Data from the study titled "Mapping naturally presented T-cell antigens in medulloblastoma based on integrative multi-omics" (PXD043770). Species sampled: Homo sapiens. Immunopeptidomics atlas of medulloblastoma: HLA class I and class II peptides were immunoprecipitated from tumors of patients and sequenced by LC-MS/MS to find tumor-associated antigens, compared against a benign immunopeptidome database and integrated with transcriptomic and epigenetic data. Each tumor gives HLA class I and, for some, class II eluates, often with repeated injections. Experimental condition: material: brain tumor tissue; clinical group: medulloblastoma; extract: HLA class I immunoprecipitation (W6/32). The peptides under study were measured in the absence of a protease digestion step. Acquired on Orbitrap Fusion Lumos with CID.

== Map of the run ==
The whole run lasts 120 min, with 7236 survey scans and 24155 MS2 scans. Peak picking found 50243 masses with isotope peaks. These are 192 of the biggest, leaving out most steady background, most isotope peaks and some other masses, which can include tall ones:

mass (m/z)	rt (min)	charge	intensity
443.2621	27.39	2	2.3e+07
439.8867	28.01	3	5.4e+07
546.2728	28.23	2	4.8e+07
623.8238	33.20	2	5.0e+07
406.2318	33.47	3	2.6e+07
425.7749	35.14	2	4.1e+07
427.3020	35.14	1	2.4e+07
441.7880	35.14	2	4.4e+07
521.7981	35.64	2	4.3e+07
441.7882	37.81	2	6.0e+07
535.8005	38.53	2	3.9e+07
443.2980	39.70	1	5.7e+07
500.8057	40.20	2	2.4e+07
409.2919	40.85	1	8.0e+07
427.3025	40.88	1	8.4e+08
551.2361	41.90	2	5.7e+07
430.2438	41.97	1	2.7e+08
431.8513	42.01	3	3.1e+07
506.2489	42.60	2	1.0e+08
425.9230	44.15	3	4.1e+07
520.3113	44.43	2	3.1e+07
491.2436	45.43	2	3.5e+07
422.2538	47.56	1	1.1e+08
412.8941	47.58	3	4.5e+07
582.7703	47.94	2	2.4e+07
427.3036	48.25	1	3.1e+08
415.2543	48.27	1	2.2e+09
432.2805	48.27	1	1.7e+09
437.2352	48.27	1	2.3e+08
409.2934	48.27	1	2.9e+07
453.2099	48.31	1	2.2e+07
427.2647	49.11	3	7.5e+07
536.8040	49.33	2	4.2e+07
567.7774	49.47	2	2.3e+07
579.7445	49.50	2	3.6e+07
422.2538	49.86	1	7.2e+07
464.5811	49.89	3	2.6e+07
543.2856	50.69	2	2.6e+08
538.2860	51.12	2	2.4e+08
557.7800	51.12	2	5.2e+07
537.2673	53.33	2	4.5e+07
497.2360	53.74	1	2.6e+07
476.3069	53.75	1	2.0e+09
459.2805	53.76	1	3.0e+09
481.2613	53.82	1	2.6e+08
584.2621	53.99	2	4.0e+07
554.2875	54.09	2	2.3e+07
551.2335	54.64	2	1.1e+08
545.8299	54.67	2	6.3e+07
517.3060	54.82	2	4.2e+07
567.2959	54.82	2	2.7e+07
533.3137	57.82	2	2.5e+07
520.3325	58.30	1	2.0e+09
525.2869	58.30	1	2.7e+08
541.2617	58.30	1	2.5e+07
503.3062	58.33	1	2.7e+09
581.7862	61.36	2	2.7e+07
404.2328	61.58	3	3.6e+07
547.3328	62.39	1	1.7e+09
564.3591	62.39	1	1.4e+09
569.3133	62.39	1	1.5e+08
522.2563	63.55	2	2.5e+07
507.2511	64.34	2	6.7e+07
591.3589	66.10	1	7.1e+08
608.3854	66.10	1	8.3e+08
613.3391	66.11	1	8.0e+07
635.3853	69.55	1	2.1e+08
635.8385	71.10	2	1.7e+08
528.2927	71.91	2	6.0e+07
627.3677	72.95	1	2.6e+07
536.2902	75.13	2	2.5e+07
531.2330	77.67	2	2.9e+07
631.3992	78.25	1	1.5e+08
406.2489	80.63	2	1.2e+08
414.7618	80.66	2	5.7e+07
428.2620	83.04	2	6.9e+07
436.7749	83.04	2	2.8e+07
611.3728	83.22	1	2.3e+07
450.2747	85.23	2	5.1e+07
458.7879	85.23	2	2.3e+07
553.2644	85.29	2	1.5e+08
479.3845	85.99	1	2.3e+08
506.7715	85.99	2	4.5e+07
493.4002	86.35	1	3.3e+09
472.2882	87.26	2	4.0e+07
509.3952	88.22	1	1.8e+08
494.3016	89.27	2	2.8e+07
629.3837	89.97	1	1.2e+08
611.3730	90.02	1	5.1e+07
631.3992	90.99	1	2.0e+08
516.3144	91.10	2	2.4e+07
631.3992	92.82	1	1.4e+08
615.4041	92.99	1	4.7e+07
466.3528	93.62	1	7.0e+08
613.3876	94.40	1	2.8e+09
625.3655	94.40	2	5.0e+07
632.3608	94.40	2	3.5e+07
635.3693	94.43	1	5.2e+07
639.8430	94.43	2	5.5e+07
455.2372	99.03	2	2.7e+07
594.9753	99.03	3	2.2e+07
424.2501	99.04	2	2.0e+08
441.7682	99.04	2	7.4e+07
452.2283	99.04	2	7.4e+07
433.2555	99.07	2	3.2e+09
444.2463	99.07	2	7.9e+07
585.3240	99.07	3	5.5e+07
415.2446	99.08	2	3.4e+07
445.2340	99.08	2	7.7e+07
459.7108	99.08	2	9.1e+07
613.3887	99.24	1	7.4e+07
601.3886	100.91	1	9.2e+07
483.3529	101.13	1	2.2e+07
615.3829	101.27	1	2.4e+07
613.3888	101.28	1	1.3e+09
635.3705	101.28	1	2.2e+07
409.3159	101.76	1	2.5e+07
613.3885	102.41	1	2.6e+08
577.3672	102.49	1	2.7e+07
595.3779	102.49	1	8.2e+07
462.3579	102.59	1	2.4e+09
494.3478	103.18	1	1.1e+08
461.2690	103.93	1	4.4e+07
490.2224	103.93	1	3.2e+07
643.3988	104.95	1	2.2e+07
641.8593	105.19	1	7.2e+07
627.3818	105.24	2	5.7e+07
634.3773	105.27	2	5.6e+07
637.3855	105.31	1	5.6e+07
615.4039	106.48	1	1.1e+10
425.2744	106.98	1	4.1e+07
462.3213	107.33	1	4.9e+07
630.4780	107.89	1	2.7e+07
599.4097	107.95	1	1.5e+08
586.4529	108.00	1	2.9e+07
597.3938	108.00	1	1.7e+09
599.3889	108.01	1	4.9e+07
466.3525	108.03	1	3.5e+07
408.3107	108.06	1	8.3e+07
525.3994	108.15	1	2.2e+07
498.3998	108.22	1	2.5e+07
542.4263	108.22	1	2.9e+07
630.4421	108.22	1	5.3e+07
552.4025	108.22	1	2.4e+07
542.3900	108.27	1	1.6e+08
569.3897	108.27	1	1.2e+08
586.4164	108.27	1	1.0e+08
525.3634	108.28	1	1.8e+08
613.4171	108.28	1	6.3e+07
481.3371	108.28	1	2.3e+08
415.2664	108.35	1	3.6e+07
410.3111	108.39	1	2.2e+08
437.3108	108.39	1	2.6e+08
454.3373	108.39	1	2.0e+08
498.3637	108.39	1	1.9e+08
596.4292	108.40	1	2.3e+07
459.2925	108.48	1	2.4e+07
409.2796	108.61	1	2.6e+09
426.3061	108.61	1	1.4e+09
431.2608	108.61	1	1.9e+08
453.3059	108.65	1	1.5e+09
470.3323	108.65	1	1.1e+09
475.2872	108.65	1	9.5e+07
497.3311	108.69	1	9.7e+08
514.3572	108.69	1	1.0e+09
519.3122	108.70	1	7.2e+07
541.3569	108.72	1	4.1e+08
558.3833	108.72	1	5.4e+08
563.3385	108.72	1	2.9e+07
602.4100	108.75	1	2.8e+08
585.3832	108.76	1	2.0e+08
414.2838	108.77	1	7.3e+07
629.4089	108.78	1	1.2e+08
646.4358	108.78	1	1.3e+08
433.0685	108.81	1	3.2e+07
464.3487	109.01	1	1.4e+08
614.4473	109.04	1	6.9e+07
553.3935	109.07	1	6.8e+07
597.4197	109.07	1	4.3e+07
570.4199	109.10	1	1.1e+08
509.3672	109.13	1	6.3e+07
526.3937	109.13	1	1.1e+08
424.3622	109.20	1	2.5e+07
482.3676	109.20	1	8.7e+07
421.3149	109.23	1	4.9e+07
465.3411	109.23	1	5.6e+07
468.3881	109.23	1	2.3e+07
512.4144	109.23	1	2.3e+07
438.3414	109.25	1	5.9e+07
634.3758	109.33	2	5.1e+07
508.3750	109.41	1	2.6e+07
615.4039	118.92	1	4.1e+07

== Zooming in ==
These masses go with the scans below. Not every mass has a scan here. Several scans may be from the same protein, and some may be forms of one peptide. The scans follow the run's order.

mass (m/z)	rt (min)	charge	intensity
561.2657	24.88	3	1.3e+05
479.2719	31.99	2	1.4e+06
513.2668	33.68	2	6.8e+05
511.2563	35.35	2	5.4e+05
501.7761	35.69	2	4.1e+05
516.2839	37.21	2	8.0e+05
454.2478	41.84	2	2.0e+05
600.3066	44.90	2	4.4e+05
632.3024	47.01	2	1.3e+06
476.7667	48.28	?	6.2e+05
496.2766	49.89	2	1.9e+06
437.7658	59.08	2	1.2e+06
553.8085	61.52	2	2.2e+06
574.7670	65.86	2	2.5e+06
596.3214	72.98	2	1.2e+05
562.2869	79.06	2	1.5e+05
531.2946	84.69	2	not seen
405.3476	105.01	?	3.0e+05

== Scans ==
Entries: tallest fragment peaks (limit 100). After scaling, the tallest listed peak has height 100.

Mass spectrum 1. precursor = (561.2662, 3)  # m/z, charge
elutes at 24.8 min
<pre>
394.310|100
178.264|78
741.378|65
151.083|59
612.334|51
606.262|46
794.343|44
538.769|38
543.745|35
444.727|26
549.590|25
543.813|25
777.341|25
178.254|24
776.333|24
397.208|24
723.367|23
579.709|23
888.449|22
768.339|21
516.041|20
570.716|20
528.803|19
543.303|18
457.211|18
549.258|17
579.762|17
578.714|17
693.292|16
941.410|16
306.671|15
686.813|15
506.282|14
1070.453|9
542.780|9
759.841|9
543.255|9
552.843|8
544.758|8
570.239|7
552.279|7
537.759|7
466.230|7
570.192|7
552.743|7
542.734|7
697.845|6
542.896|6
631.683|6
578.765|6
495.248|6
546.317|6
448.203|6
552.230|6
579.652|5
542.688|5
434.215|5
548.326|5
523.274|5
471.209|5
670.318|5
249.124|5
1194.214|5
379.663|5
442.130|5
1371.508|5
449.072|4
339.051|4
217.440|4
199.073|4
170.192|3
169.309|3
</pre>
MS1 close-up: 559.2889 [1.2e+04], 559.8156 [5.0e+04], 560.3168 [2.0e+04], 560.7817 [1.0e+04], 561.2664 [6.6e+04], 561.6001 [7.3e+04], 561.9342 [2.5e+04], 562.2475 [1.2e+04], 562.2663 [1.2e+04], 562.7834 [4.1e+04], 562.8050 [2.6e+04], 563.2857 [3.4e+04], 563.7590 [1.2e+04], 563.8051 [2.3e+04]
Peak identities:
397.21  y3 +SYK
612.33  y5 +SK
306.67  y5(2+)
741.38  y6 +E
888.45  y7 +F
444.73  y7(2+)
495.25  y8(2+) +T
538.77  y9(2+) +S
434.22  b3 +YNR
606.26  b5 +GD
693.29  b6 +S
794.34  b7 +T
941.41  b8 +F
471.21  b8(2+)
1070.45  b9 +E
686.81  b12(2+) +SKS
768.34  b13(2+) +Y
723.37  y6-H2O
776.33  b7-H2O
570.24  b10-H2O(2+)
466.23  internal SKSY
Candidate: YNRGDSTFESKSYK, near certain, 99%
From: Fibrinogen alpha chain (FGA, P02671)

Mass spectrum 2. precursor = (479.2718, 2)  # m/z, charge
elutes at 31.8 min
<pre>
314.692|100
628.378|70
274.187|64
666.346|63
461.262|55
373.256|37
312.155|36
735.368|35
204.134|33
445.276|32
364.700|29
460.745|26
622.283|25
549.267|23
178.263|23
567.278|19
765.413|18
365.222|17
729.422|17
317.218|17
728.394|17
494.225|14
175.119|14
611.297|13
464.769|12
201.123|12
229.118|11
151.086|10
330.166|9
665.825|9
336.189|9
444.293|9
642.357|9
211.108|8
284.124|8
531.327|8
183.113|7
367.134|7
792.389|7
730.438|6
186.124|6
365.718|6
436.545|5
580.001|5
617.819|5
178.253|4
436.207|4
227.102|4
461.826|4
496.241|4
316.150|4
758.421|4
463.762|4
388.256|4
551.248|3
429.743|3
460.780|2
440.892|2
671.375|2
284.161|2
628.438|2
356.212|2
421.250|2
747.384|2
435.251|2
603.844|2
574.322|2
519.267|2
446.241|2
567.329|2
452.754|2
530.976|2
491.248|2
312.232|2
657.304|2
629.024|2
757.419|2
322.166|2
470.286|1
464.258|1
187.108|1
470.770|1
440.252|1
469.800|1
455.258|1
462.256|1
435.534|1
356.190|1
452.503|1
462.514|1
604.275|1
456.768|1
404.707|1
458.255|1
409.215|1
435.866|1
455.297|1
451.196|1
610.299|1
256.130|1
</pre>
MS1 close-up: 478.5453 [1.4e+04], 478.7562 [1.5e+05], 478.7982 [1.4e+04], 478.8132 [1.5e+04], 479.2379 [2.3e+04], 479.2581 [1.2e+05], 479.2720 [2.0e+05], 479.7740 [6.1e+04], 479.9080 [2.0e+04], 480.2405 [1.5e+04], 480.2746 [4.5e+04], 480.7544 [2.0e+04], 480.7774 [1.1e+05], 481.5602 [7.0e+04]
Peak identities:
175.12  y1 +R
274.19  y2 +V
373.26  y3 +V
444.29  y4 +A
531.33  y5 +S
628.38  y6 +P
314.69  y6(2+)
729.42  y7 +T
229.12  b2 +EV
330.17  b3 +T
356.21  y7-H2O(2+)
211.11  b2-H2O
312.16  b3-H2O
496.24  b5-H2O
567.28  b6-H2O
666.35  b7-H2O
765.41  b8-H2O
201.12  a2
256.13  internal PSA
Candidate: EVTPSAVVR, near certain, 99%
From: Pleckstrin homology domain-containing family A member 6 (PLEKHA6, Q9Y2H5)

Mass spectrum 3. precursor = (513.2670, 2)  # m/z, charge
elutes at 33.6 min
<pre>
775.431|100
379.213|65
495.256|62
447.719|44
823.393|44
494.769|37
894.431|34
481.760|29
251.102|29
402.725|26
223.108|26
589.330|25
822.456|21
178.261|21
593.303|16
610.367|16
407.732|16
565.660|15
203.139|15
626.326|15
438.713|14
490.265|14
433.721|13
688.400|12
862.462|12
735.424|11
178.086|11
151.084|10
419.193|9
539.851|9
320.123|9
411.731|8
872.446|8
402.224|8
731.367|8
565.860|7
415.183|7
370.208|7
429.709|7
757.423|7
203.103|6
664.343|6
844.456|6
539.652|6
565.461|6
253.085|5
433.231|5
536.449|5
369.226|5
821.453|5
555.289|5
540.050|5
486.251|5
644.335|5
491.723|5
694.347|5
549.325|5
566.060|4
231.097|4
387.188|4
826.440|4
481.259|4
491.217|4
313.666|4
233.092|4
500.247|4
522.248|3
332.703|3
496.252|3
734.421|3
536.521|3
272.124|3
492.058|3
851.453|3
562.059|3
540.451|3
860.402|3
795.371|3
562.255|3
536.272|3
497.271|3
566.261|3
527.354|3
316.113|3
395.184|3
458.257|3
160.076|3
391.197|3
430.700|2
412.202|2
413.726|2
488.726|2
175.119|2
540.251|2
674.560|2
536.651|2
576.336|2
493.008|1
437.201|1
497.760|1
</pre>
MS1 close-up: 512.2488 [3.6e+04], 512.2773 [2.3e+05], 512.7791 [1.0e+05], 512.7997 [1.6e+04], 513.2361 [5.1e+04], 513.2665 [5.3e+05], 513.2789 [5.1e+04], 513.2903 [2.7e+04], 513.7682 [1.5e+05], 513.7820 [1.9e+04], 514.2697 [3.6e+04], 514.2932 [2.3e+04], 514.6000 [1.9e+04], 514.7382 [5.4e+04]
Peak identities:
203.14  y2 +AL
433.23  y4 +TE
589.33  y5 +R
688.40  y6 +V
775.43  y7 +S
862.46  y8 +S
251.10  b2 +YS
437.20  b4 +SV
593.30  b5 +R
694.35  b6 +T
823.39  b7 +E
412.20  b7(2+)
894.43  b8 +A
447.72  b8(2+)
757.42  y7-H2O
379.21  y7-H2O(2+)
844.46  y8-H2O
233.09  b2-H2O
320.12  b3-H2O
419.19  b4-H2O
438.71  b8-H2O(2+)
223.11  a2
203.10  internal TE-CO
231.10  internal TE
Candidate: YSSVRTEAL, near certain, 99%
From: Proteasome adapter and scaffold protein ECM29 (ECPAS, Q5VYK3)

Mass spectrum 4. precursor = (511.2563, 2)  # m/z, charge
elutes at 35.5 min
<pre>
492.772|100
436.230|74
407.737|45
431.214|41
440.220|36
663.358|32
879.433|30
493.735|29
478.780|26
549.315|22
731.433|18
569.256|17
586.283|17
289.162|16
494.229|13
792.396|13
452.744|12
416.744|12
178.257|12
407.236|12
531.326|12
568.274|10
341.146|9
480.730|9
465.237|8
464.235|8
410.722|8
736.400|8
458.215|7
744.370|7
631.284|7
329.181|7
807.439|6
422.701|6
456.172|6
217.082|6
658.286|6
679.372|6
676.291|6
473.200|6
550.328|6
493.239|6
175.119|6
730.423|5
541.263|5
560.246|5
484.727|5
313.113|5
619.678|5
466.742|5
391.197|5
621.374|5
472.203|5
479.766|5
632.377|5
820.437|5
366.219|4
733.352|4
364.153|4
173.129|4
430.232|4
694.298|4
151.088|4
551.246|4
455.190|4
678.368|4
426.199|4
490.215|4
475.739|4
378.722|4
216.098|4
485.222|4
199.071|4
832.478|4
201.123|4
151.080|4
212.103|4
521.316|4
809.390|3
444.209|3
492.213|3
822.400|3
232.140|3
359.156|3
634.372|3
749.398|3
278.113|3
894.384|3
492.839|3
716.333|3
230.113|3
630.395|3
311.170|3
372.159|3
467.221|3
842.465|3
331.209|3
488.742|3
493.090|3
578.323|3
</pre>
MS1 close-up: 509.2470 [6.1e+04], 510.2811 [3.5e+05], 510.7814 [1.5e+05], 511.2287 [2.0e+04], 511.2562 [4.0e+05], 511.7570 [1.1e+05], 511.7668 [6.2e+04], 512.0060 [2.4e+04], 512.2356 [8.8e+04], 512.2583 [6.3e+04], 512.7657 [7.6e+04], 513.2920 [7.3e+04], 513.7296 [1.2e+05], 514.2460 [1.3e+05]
Peak identities:
175.12  y1 +R
289.16  y2 +N
436.23  y3 +F
549.32  y4 +I
663.36  y5 +N
792.40  y6 +E
879.43  y7 +S
440.22  y7(2+)
475.74  y8(2+) +A
230.11  b3 +AAS
359.16  b4 +E
473.20  b5 +N
586.28  b6 +I
733.35  b7 +F
431.21  y7-H2O(2+)
467.22  y8-NH3(2+)
212.10  b3-H2O
341.15  b4-H2O
455.19  b5-H2O
456.17  b5-NH3
568.27  b6-H2O
569.26  b6-NH3
444.21  internal SENI
Candidate: AASENIFNR, near certain, 99%
From: Serine/threonine-protein phosphatase 4 regulatory subunit 1 (PPP4R1, Q8TF05)

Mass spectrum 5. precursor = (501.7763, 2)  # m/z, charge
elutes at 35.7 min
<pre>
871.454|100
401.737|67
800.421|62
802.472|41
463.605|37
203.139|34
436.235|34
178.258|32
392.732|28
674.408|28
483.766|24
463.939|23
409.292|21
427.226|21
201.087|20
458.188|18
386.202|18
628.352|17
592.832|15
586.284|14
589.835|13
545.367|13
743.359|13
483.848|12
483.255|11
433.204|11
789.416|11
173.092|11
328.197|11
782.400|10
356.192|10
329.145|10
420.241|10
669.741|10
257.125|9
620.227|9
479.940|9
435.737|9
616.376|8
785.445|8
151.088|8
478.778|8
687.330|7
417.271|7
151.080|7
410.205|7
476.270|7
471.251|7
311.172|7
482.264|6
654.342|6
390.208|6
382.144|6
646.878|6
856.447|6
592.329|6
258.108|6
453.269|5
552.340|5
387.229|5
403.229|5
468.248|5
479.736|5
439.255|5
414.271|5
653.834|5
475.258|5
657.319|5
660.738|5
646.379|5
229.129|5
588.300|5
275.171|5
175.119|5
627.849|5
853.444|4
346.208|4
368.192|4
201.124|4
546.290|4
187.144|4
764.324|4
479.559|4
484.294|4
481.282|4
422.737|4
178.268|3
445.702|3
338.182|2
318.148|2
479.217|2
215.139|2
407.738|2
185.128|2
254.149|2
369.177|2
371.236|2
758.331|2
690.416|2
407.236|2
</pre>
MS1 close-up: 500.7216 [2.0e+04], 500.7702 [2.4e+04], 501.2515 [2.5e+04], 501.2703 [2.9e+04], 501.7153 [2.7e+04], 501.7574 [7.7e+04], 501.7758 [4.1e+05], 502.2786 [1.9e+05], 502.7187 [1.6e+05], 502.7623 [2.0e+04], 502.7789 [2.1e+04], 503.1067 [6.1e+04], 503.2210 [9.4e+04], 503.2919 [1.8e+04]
Peak identities:
203.14  y2 +AL
417.27  y4 +TL
545.37  y5 +K
674.41  y6 +E
802.47  y7 +Q
401.74  y7(2+)
201.09  b2 +AE
329.15  b3 +Q
458.19  b4 +E
586.28  b5 +K
687.33  b6 +T
800.42  b7 +L
871.45  b8 +A
185.13  y2-H2O
785.45  y7-NH3
392.73  y7-H2O(2+)
782.40  b7-H2O
853.44  b8-H2O
427.23  b8-H2O(2+)
173.09  a2
187.14  internal TL-CO
215.14  internal TL
258.11  internal EQ
368.19  internal QEK-H2O
386.20  internal QEK
414.27  internal KTLA
Candidate: AEQEKTLAL, near certain, 99%
From: Guanylate-binding protein 2 (GBP2, P32456)

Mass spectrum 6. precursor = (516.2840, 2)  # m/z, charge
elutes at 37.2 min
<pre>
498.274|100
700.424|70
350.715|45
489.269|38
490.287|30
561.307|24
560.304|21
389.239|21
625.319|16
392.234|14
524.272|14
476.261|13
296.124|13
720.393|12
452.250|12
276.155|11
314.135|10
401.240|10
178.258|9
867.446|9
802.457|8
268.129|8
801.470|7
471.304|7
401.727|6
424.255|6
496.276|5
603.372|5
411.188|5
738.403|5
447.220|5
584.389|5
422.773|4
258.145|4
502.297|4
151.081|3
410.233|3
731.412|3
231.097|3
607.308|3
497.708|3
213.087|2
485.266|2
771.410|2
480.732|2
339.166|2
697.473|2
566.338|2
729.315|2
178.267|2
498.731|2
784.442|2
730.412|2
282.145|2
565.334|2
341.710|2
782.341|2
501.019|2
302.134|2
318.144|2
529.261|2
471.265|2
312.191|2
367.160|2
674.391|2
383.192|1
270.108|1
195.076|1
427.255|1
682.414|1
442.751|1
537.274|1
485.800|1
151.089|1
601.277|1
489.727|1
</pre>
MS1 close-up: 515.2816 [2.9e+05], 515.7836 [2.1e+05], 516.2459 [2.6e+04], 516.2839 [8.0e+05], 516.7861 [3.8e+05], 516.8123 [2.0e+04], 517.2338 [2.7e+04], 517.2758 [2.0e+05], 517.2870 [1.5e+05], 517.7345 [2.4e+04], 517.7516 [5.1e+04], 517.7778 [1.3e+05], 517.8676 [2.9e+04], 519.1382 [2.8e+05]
Peak identities:
276.16  y2 +EK
389.24  y3 +I
490.29  y4 +T
603.37  y5 +L
700.42  y6 +P
350.72  y6(2+)
801.47  y7 +T
401.24  y7(2+)
231.10  b2 +ET
258.15  y2-H2O
682.41  y6-H2O
341.71  y6-H2O(2+)
784.44  y7-NH3
392.23  y7-H2O(2+)
213.09  b2-H2O
314.14  b3-H2O
411.19  b4-H2O
524.27  b5-H2O
625.32  b6-H2O
738.40  b7-H2O
867.45  b8-H2O
312.19  internal TPL
Candidate: ETTPLTIEK, near certain, 99%
From: G1/S-specific cyclin-D3 (CCND3, P30281)

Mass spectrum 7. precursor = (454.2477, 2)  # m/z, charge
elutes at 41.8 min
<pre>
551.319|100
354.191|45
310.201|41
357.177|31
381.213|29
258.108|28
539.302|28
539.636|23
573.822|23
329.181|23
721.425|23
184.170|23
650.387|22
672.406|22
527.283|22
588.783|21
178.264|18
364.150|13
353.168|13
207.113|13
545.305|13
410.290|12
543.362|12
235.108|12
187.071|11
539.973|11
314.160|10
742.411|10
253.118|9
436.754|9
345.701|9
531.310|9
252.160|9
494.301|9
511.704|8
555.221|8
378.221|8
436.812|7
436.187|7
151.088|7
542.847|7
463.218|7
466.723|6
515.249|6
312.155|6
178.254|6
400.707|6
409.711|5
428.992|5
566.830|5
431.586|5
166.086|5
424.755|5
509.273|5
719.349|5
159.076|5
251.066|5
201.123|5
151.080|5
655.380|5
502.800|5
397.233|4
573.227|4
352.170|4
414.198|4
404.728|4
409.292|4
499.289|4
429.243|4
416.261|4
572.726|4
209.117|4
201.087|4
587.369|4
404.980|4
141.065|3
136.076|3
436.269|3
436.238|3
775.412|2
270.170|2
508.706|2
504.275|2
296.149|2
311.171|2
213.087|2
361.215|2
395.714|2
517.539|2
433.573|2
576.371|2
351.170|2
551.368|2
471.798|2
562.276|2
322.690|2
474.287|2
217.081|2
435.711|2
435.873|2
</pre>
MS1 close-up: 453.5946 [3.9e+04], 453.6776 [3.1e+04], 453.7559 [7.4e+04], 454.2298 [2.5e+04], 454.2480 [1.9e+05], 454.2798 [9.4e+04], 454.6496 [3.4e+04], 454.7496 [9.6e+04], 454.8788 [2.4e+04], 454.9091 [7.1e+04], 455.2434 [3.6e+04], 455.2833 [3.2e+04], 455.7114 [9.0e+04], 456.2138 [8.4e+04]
Peak identities:
166.09  y1 +F
253.12  y2 +S
381.21  y3 +K
494.30  y4 +I
551.32  y5 +G
650.39  y6 +V
721.43  y7 +A
361.22  y7(2+)
187.07  b2 +GE
258.11  b3 +A
357.18  b4 +V
414.20  b5 +G
527.28  b6 +I
655.38  b7 +K
742.41  b8 +S
235.11  y2-H2O
509.27  b6-H2O
159.08  a2
329.18  a4
499.29  a6
Candidate: GEAVGIKSF, near certain, 99%
From: Integrin alpha-7 (ITGA7, Q13683)

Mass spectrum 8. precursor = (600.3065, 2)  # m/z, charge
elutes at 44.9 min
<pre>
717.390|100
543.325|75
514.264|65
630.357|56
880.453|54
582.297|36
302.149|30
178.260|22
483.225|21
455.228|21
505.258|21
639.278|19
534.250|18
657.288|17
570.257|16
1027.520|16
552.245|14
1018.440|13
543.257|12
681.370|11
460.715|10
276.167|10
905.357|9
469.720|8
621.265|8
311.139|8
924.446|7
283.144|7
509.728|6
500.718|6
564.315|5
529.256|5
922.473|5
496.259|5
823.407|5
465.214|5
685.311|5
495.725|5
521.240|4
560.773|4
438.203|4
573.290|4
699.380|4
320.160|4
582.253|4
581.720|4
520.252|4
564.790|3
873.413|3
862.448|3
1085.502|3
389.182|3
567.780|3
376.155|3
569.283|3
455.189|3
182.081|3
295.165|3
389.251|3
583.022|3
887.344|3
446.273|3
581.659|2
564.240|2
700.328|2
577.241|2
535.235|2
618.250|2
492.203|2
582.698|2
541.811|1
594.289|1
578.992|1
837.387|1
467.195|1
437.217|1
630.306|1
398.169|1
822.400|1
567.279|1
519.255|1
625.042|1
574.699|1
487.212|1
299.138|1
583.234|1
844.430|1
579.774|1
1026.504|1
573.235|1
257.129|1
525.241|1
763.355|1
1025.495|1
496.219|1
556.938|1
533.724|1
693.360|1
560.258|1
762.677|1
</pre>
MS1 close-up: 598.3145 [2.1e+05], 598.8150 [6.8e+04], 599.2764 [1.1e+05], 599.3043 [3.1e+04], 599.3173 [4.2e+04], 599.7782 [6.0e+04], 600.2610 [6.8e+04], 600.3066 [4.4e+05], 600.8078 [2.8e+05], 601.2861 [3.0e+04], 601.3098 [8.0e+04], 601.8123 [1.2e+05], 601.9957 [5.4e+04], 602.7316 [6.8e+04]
Peak identities:
276.17  y2 +TR
389.25  y3 +L
446.27  y4 +G
543.33  y5 +P
630.36  y6 +S
717.39  y7 +S
880.45  y8 +Y
1027.52  y9 +F
514.26  y9(2+)
564.79  y10(2+) +T
320.16  b3 +ATF
483.23  b4 +Y
570.26  b5 +S
657.29  b6 +S
924.45  b9 +PGL
1025.50  b10 +T
699.38  y7-H2O
862.45  y8-H2O
505.26  y9-H2O(2+)
302.15  b3-H2O
465.21  b4-H2O
552.25  b5-H2O
639.28  b6-H2O
455.23  a4
283.14  internal FY-CO
311.14  internal FY
398.17  internal FYS
1026.50  b10 iso1
Candidate: ATFYSSPGLTR, near certain, 99%
From: Insulinoma-associated protein 1 (INSM1, Q01101)

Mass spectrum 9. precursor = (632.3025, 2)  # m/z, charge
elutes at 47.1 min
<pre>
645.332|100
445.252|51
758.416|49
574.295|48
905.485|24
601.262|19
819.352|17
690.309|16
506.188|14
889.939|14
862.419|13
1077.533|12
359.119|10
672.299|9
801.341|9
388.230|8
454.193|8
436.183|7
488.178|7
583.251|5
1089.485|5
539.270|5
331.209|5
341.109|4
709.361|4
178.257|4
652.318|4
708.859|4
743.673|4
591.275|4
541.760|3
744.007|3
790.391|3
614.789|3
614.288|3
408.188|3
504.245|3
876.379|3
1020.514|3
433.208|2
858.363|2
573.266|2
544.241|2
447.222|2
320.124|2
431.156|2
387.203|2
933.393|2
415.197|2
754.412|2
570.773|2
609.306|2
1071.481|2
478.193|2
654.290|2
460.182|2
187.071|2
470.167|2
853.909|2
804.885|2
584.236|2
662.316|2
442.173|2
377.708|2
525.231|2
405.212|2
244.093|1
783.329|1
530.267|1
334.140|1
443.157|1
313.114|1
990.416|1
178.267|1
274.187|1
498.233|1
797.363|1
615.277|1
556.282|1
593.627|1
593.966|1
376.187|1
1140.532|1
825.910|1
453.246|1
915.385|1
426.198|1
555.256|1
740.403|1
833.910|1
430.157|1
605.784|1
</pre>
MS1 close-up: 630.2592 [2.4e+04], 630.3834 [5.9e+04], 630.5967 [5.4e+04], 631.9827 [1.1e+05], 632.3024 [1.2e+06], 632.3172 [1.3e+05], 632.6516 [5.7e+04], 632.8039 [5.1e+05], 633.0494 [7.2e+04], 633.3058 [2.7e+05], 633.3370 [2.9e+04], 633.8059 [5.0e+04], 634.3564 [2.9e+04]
Peak identities:
274.19  y2 +VR
331.21  y3 +G
388.23  y4 +G
445.25  y5 +G
574.30  y6 +E
645.33  y7 +A
758.42  y8 +L
905.49  y9 +F
453.25  y9(2+)
1020.51  y10 +D
1077.53  y11 +G
539.27  y11(2+)
187.07  b2 +GE
244.09  b3 +G
359.12  b4 +D
506.19  b5 +F
690.31  b7 +LA
819.35  b8 +E
876.38  b9 +G
933.39  b10 +G
990.42  b11 +G
1089.49  b12 +V
556.28  y6-H2O
740.40  y8-H2O
530.27  y11-H2O(2+)
341.11  b4-H2O
488.18  b5-H2O
601.26  b6-H2O
672.30  b7-H2O
801.34  b8-H2O
858.36  b9-H2O
915.39  b10-H2O
1071.48  b12-H2O
478.19  a5
662.32  a7
320.12  internal GDF
376.19  internal DFL
433.21  internal GDFL
447.22  internal DFLA
Candidate: GEGDFLAEGGGVR, near certain, 99%
From: Fibrinogen alpha chain (FGA, P02671)

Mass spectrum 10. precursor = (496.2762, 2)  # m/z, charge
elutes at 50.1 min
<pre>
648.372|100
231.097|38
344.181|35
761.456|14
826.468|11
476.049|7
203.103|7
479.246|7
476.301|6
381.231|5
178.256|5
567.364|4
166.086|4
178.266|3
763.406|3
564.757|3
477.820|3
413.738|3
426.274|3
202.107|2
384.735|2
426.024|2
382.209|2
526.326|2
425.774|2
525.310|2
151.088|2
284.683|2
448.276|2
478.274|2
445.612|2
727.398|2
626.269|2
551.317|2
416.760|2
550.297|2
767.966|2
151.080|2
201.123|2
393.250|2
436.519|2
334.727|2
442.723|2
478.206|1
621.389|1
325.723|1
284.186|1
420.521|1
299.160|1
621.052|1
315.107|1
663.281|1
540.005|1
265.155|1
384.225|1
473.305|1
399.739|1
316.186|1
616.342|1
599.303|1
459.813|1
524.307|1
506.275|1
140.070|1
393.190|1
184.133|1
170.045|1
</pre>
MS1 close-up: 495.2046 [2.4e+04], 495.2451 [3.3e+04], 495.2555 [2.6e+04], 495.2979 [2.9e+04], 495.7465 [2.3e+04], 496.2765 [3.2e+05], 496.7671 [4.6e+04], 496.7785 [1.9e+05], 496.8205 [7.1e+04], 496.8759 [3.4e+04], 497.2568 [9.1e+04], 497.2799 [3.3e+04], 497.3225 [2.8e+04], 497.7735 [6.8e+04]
Peak identities:
166.09  y1 +F
265.16  y2 +V
393.25  y3 +K
551.32  y5 +GT
648.37  y6 +P
761.46  y7 +I
381.23  y7(2+)
231.10  b2 +TE
344.18  b3 +I
599.30  b6 +PGT
727.40  b7 +K
826.47  b8 +V
413.74  b8(2+)
203.10  a2
316.19  a3
384.23  internal PGTK
Candidate: TEIPGTKVF, near certain, 99%
From: Thiopurine S-methyltransferase (TPMT, P51580)

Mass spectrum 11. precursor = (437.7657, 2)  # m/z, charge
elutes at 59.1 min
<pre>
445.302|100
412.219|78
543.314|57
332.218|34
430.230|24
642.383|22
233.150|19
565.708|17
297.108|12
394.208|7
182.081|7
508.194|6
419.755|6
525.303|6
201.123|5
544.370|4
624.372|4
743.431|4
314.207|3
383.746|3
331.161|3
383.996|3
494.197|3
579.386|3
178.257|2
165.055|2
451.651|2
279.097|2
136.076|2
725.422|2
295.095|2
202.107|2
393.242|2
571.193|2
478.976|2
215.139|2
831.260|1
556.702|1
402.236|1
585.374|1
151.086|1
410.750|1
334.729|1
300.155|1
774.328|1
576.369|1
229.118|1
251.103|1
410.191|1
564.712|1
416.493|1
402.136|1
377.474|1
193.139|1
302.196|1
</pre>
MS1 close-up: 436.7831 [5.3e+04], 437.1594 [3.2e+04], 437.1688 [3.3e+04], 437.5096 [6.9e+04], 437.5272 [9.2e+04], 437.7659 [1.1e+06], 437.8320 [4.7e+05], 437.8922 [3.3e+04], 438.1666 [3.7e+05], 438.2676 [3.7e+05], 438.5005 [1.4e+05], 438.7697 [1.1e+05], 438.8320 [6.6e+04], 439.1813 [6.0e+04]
Peak identities:
233.15  y2 +TL
332.22  y3 +V
445.30  y4 +L
544.37  y5 +V
331.16  b4
430.23  b5 +V
543.31  b6 +L
642.38  b7 +V
743.43  b8 +T
215.14  y2-H2O
314.21  y3-H2O
412.22  b5-H2O
525.30  b6-H2O
624.37  b7-H2O
725.42  b8-H2O
402.24  a5
201.12  internal TV
Candidate: GTATVLVTL, near certain, 99%
From: Cadherin-5 (CDH5, P33151)

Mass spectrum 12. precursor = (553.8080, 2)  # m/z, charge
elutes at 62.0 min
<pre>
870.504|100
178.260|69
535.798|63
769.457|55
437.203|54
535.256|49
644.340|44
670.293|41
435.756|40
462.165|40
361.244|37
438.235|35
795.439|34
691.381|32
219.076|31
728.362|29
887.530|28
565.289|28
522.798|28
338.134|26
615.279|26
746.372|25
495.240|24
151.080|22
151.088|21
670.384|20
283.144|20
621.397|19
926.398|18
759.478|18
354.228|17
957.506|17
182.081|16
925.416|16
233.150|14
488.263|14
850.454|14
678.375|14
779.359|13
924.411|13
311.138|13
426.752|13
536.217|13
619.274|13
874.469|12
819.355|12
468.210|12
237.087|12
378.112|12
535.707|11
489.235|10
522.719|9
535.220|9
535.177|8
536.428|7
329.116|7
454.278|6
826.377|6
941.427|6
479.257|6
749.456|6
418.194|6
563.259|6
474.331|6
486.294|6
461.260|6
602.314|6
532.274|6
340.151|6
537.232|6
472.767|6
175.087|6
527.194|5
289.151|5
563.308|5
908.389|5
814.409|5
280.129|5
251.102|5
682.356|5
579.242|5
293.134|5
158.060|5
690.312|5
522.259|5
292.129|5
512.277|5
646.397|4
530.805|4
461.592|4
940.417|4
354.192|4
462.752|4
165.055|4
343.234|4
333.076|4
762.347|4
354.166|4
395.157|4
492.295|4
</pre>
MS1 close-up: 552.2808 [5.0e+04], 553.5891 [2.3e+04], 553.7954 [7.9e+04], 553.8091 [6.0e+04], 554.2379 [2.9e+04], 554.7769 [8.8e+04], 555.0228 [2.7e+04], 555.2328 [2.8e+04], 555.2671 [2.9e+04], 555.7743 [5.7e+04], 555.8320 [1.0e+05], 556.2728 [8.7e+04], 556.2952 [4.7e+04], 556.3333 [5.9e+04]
Peak identities:
233.15  y2 +TL
361.24  y3 +K
474.33  y4 +L
621.40  y5 +F
749.46  y6 +Q
746.37  b6
874.47  b7 +K
488.26  b8(2+) +T
343.23  y3-H2O
340.15  b3-H2O
468.21  b4-H2O
615.28  b5-H2O
728.36  b6-H2O
957.51  b8-H2O
479.26  b8-H2O(2+)
Candidate: EEVQFLKTL, likely, 80%; or QEIDFLKTL, long shot, 10%
From: Alanine--tRNA ligase, cytoplasmic (AARS1, P49588), if the peptide is right

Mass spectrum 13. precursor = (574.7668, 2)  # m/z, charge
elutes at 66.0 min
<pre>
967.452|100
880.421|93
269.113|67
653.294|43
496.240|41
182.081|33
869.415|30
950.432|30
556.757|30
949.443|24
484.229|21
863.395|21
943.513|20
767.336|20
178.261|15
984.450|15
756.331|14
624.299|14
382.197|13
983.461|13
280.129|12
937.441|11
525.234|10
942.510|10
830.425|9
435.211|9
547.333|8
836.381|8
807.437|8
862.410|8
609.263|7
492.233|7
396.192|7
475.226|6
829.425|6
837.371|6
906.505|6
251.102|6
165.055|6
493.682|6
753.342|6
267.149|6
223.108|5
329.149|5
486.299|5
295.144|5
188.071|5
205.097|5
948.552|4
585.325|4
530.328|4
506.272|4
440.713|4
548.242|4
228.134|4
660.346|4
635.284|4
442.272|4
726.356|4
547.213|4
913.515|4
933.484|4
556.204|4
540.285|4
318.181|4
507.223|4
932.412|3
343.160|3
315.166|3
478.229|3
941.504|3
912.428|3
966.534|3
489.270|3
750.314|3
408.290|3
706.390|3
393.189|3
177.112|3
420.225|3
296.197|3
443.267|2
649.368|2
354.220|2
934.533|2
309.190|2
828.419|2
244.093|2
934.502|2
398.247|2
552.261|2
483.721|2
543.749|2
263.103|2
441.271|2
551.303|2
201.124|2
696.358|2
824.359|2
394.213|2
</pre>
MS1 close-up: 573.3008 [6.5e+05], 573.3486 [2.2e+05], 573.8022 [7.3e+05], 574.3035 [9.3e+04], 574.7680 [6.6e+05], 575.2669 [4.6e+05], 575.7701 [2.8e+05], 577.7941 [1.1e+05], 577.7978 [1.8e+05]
Peak identities:
182.08  y1 +Y
269.11  y2 +S
382.20  y3 +L
496.24  y4 +N
624.30  y5 +Q
753.34  y6 +E
295.14  b2 +FF
396.19  b3 +T
525.23  b4 +E
653.29  b5 +Q
767.34  b6 +N
880.42  b7 +L
967.45  b8 +S
251.10  y2-H2O
478.23  y4-H2O
836.38  y7-H2O
507.22  b4-H2O
635.28  b5-H2O
750.31  b6-NH3
862.41  b7-H2O
863.40  b7-NH3
949.44  b8-H2O
950.43  b8-NH3
267.15  a2
201.12  internal LS
228.13  internal NL
315.17  internal NLS
Candidate: FFTEQNLSY, near certain, 99%
From: Thiopurine S-methyltransferase (TPMT, P51580)

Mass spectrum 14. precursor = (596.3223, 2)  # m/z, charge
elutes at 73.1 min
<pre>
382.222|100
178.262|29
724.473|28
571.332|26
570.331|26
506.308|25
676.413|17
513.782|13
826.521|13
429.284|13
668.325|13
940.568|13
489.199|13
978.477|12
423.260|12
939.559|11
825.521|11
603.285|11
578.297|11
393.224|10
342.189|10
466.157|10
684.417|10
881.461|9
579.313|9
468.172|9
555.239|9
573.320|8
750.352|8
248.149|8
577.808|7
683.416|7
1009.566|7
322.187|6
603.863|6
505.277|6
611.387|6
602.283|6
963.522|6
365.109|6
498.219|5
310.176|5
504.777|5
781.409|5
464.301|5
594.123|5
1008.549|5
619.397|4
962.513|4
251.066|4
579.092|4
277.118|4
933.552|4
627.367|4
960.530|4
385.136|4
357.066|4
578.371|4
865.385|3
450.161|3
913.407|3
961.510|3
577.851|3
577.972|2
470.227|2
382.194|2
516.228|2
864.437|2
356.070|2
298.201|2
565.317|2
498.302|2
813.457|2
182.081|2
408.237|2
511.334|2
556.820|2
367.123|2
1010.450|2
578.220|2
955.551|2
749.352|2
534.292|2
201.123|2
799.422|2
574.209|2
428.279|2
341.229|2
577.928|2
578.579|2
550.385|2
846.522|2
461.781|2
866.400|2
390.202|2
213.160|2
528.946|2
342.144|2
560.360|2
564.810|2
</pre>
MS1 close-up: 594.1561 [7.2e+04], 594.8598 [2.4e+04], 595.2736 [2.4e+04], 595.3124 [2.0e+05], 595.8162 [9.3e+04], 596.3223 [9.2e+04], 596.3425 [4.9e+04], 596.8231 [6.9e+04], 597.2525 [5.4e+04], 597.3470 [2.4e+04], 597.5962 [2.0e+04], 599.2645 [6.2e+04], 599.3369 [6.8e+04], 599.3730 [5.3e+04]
Peak identities:
322.19  y2 +RF
393.22  y3 +A
506.31  y4 +L
619.40  y5 +L
676.41  y6 +G
846.52  y8 +GL
933.55  y9 +S
516.23  b5
799.42  b8 +GLL
513.78  b10(2+) +AR
385.14  b4-H2O
498.22  b5-H2O
555.24  b6-H2O
668.33  b7-H2O
781.41  b8-H2O
1008.55  b10-H2O
504.78  b10-H2O(2+)
505.28  b10-H2O(2+) iso1
Candidate: EESGLGLLARF, near certain, 99%
From: Trinucleotide repeat-containing gene 18 protein (TNRC18, O15417)

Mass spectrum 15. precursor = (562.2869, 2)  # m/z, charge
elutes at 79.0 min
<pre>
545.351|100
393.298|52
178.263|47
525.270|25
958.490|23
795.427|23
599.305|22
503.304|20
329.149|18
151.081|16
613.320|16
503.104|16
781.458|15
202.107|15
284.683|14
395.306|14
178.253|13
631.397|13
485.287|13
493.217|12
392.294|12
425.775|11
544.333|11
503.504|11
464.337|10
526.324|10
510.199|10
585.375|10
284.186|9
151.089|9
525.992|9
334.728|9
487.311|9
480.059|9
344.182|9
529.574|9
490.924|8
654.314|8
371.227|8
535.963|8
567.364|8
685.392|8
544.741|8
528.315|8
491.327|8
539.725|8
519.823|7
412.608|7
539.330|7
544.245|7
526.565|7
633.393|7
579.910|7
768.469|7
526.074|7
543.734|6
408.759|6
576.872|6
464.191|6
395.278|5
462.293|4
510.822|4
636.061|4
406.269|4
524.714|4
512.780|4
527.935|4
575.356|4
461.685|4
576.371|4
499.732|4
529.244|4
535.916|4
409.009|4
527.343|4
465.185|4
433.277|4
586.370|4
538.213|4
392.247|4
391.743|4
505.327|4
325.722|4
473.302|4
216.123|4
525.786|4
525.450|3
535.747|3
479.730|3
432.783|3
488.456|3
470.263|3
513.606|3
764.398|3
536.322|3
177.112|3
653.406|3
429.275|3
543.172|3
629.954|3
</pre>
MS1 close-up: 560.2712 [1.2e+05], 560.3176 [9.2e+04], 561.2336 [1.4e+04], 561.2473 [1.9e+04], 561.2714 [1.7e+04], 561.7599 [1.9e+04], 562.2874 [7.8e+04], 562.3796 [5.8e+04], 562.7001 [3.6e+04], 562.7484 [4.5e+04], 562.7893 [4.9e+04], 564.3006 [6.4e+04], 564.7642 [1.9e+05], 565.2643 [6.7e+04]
Peak identities:
329.15  y2 +YF
525.27  y4 +PV
654.31  y5 +E
470.26  b4
599.31  b5 +E
795.43  b7 +PV
958.49  b8 +Y
Candidate: NEIIEPVYF, very likely, 90%
From: Probable C-mannosyltransferase DPY19L4 (DPY19L4, Q7Z388)

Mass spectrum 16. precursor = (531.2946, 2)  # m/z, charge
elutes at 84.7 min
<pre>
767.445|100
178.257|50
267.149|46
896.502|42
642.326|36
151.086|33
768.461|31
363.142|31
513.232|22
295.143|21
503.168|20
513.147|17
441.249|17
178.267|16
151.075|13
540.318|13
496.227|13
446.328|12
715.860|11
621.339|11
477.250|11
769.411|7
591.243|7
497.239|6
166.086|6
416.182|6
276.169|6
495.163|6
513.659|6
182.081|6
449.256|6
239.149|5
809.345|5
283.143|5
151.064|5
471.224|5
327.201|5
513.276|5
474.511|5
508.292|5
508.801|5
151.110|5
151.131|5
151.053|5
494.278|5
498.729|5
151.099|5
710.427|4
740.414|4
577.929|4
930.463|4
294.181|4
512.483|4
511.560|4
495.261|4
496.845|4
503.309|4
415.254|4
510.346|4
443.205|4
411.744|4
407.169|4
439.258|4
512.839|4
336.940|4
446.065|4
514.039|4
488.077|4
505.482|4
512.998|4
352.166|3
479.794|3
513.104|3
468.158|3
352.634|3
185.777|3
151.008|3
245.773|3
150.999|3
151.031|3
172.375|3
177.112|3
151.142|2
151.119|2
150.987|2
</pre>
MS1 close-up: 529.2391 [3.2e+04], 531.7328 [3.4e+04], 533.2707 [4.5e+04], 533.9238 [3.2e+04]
Peak identities:
166.09  y1 +F
294.18  y2 +K
441.25  y3 +F
540.32  y4 +V
327.20  y5(2+) +L
710.43  y6 +G
767.45  y7 +G
295.14  b2 +FF
352.17  b3 +G
621.34  b6 +GLV
896.50  b8 +FK
276.17  y2-H2O
267.15  a2
Candidate: FFGGLVFKF, near certain, 99%
From: Transmembrane protein 50A (TMEM50A, O95807)

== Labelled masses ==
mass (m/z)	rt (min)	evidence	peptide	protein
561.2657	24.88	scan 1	YNRGDSTFESKSYK	FGA
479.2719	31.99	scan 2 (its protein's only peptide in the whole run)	EVTPSAVVR	PLEKHA6 (rests on one peptide)
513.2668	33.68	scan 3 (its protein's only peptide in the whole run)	YSSVRTEAL	ECPAS (rests on one peptide)
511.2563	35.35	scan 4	AASENIFNR	PPP4R1
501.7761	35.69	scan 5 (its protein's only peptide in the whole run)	AEQEKTLAL	GBP2 (rests on one peptide)
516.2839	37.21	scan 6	ETTPLTIEK	CCND3
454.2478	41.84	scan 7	GEAVGIKSF	ITGA7
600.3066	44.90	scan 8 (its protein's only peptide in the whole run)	ATFYSSPGLTR	INSM1 (rests on one peptide)
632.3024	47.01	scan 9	GEGDFLAEGGGVR	FGA
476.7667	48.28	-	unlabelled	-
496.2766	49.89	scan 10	TEIPGTKVF	TPMT
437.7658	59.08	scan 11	GTATVLVTL	CDH5
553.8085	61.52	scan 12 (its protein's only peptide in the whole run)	EEVQFLKTL (uncertain)	AARS1, if the peptide is right (rests on one peptide)
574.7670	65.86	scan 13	FFTEQNLSY	TPMT
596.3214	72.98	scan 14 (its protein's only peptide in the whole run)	EESGLGLLARF	TNRC18 (rests on one peptide)
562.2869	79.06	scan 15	NEIIEPVYF	DPY19L4
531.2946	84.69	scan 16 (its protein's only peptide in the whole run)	FFGGLVFKF	TMEM50A (rests on one peptide)
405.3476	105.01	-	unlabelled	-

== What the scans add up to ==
- Scans 1 and 9: 2 peptides of Fibrinogen alpha chain (FGA, P02671). These scans cover residues 23-35 and 589-602 of its 866 residues.
- Scans 10 and 13: 2 peptides of Thiopurine S-methyltransferase (TPMT, P51580). These scans cover residues 99-107 and 113-121 of its 245 residues.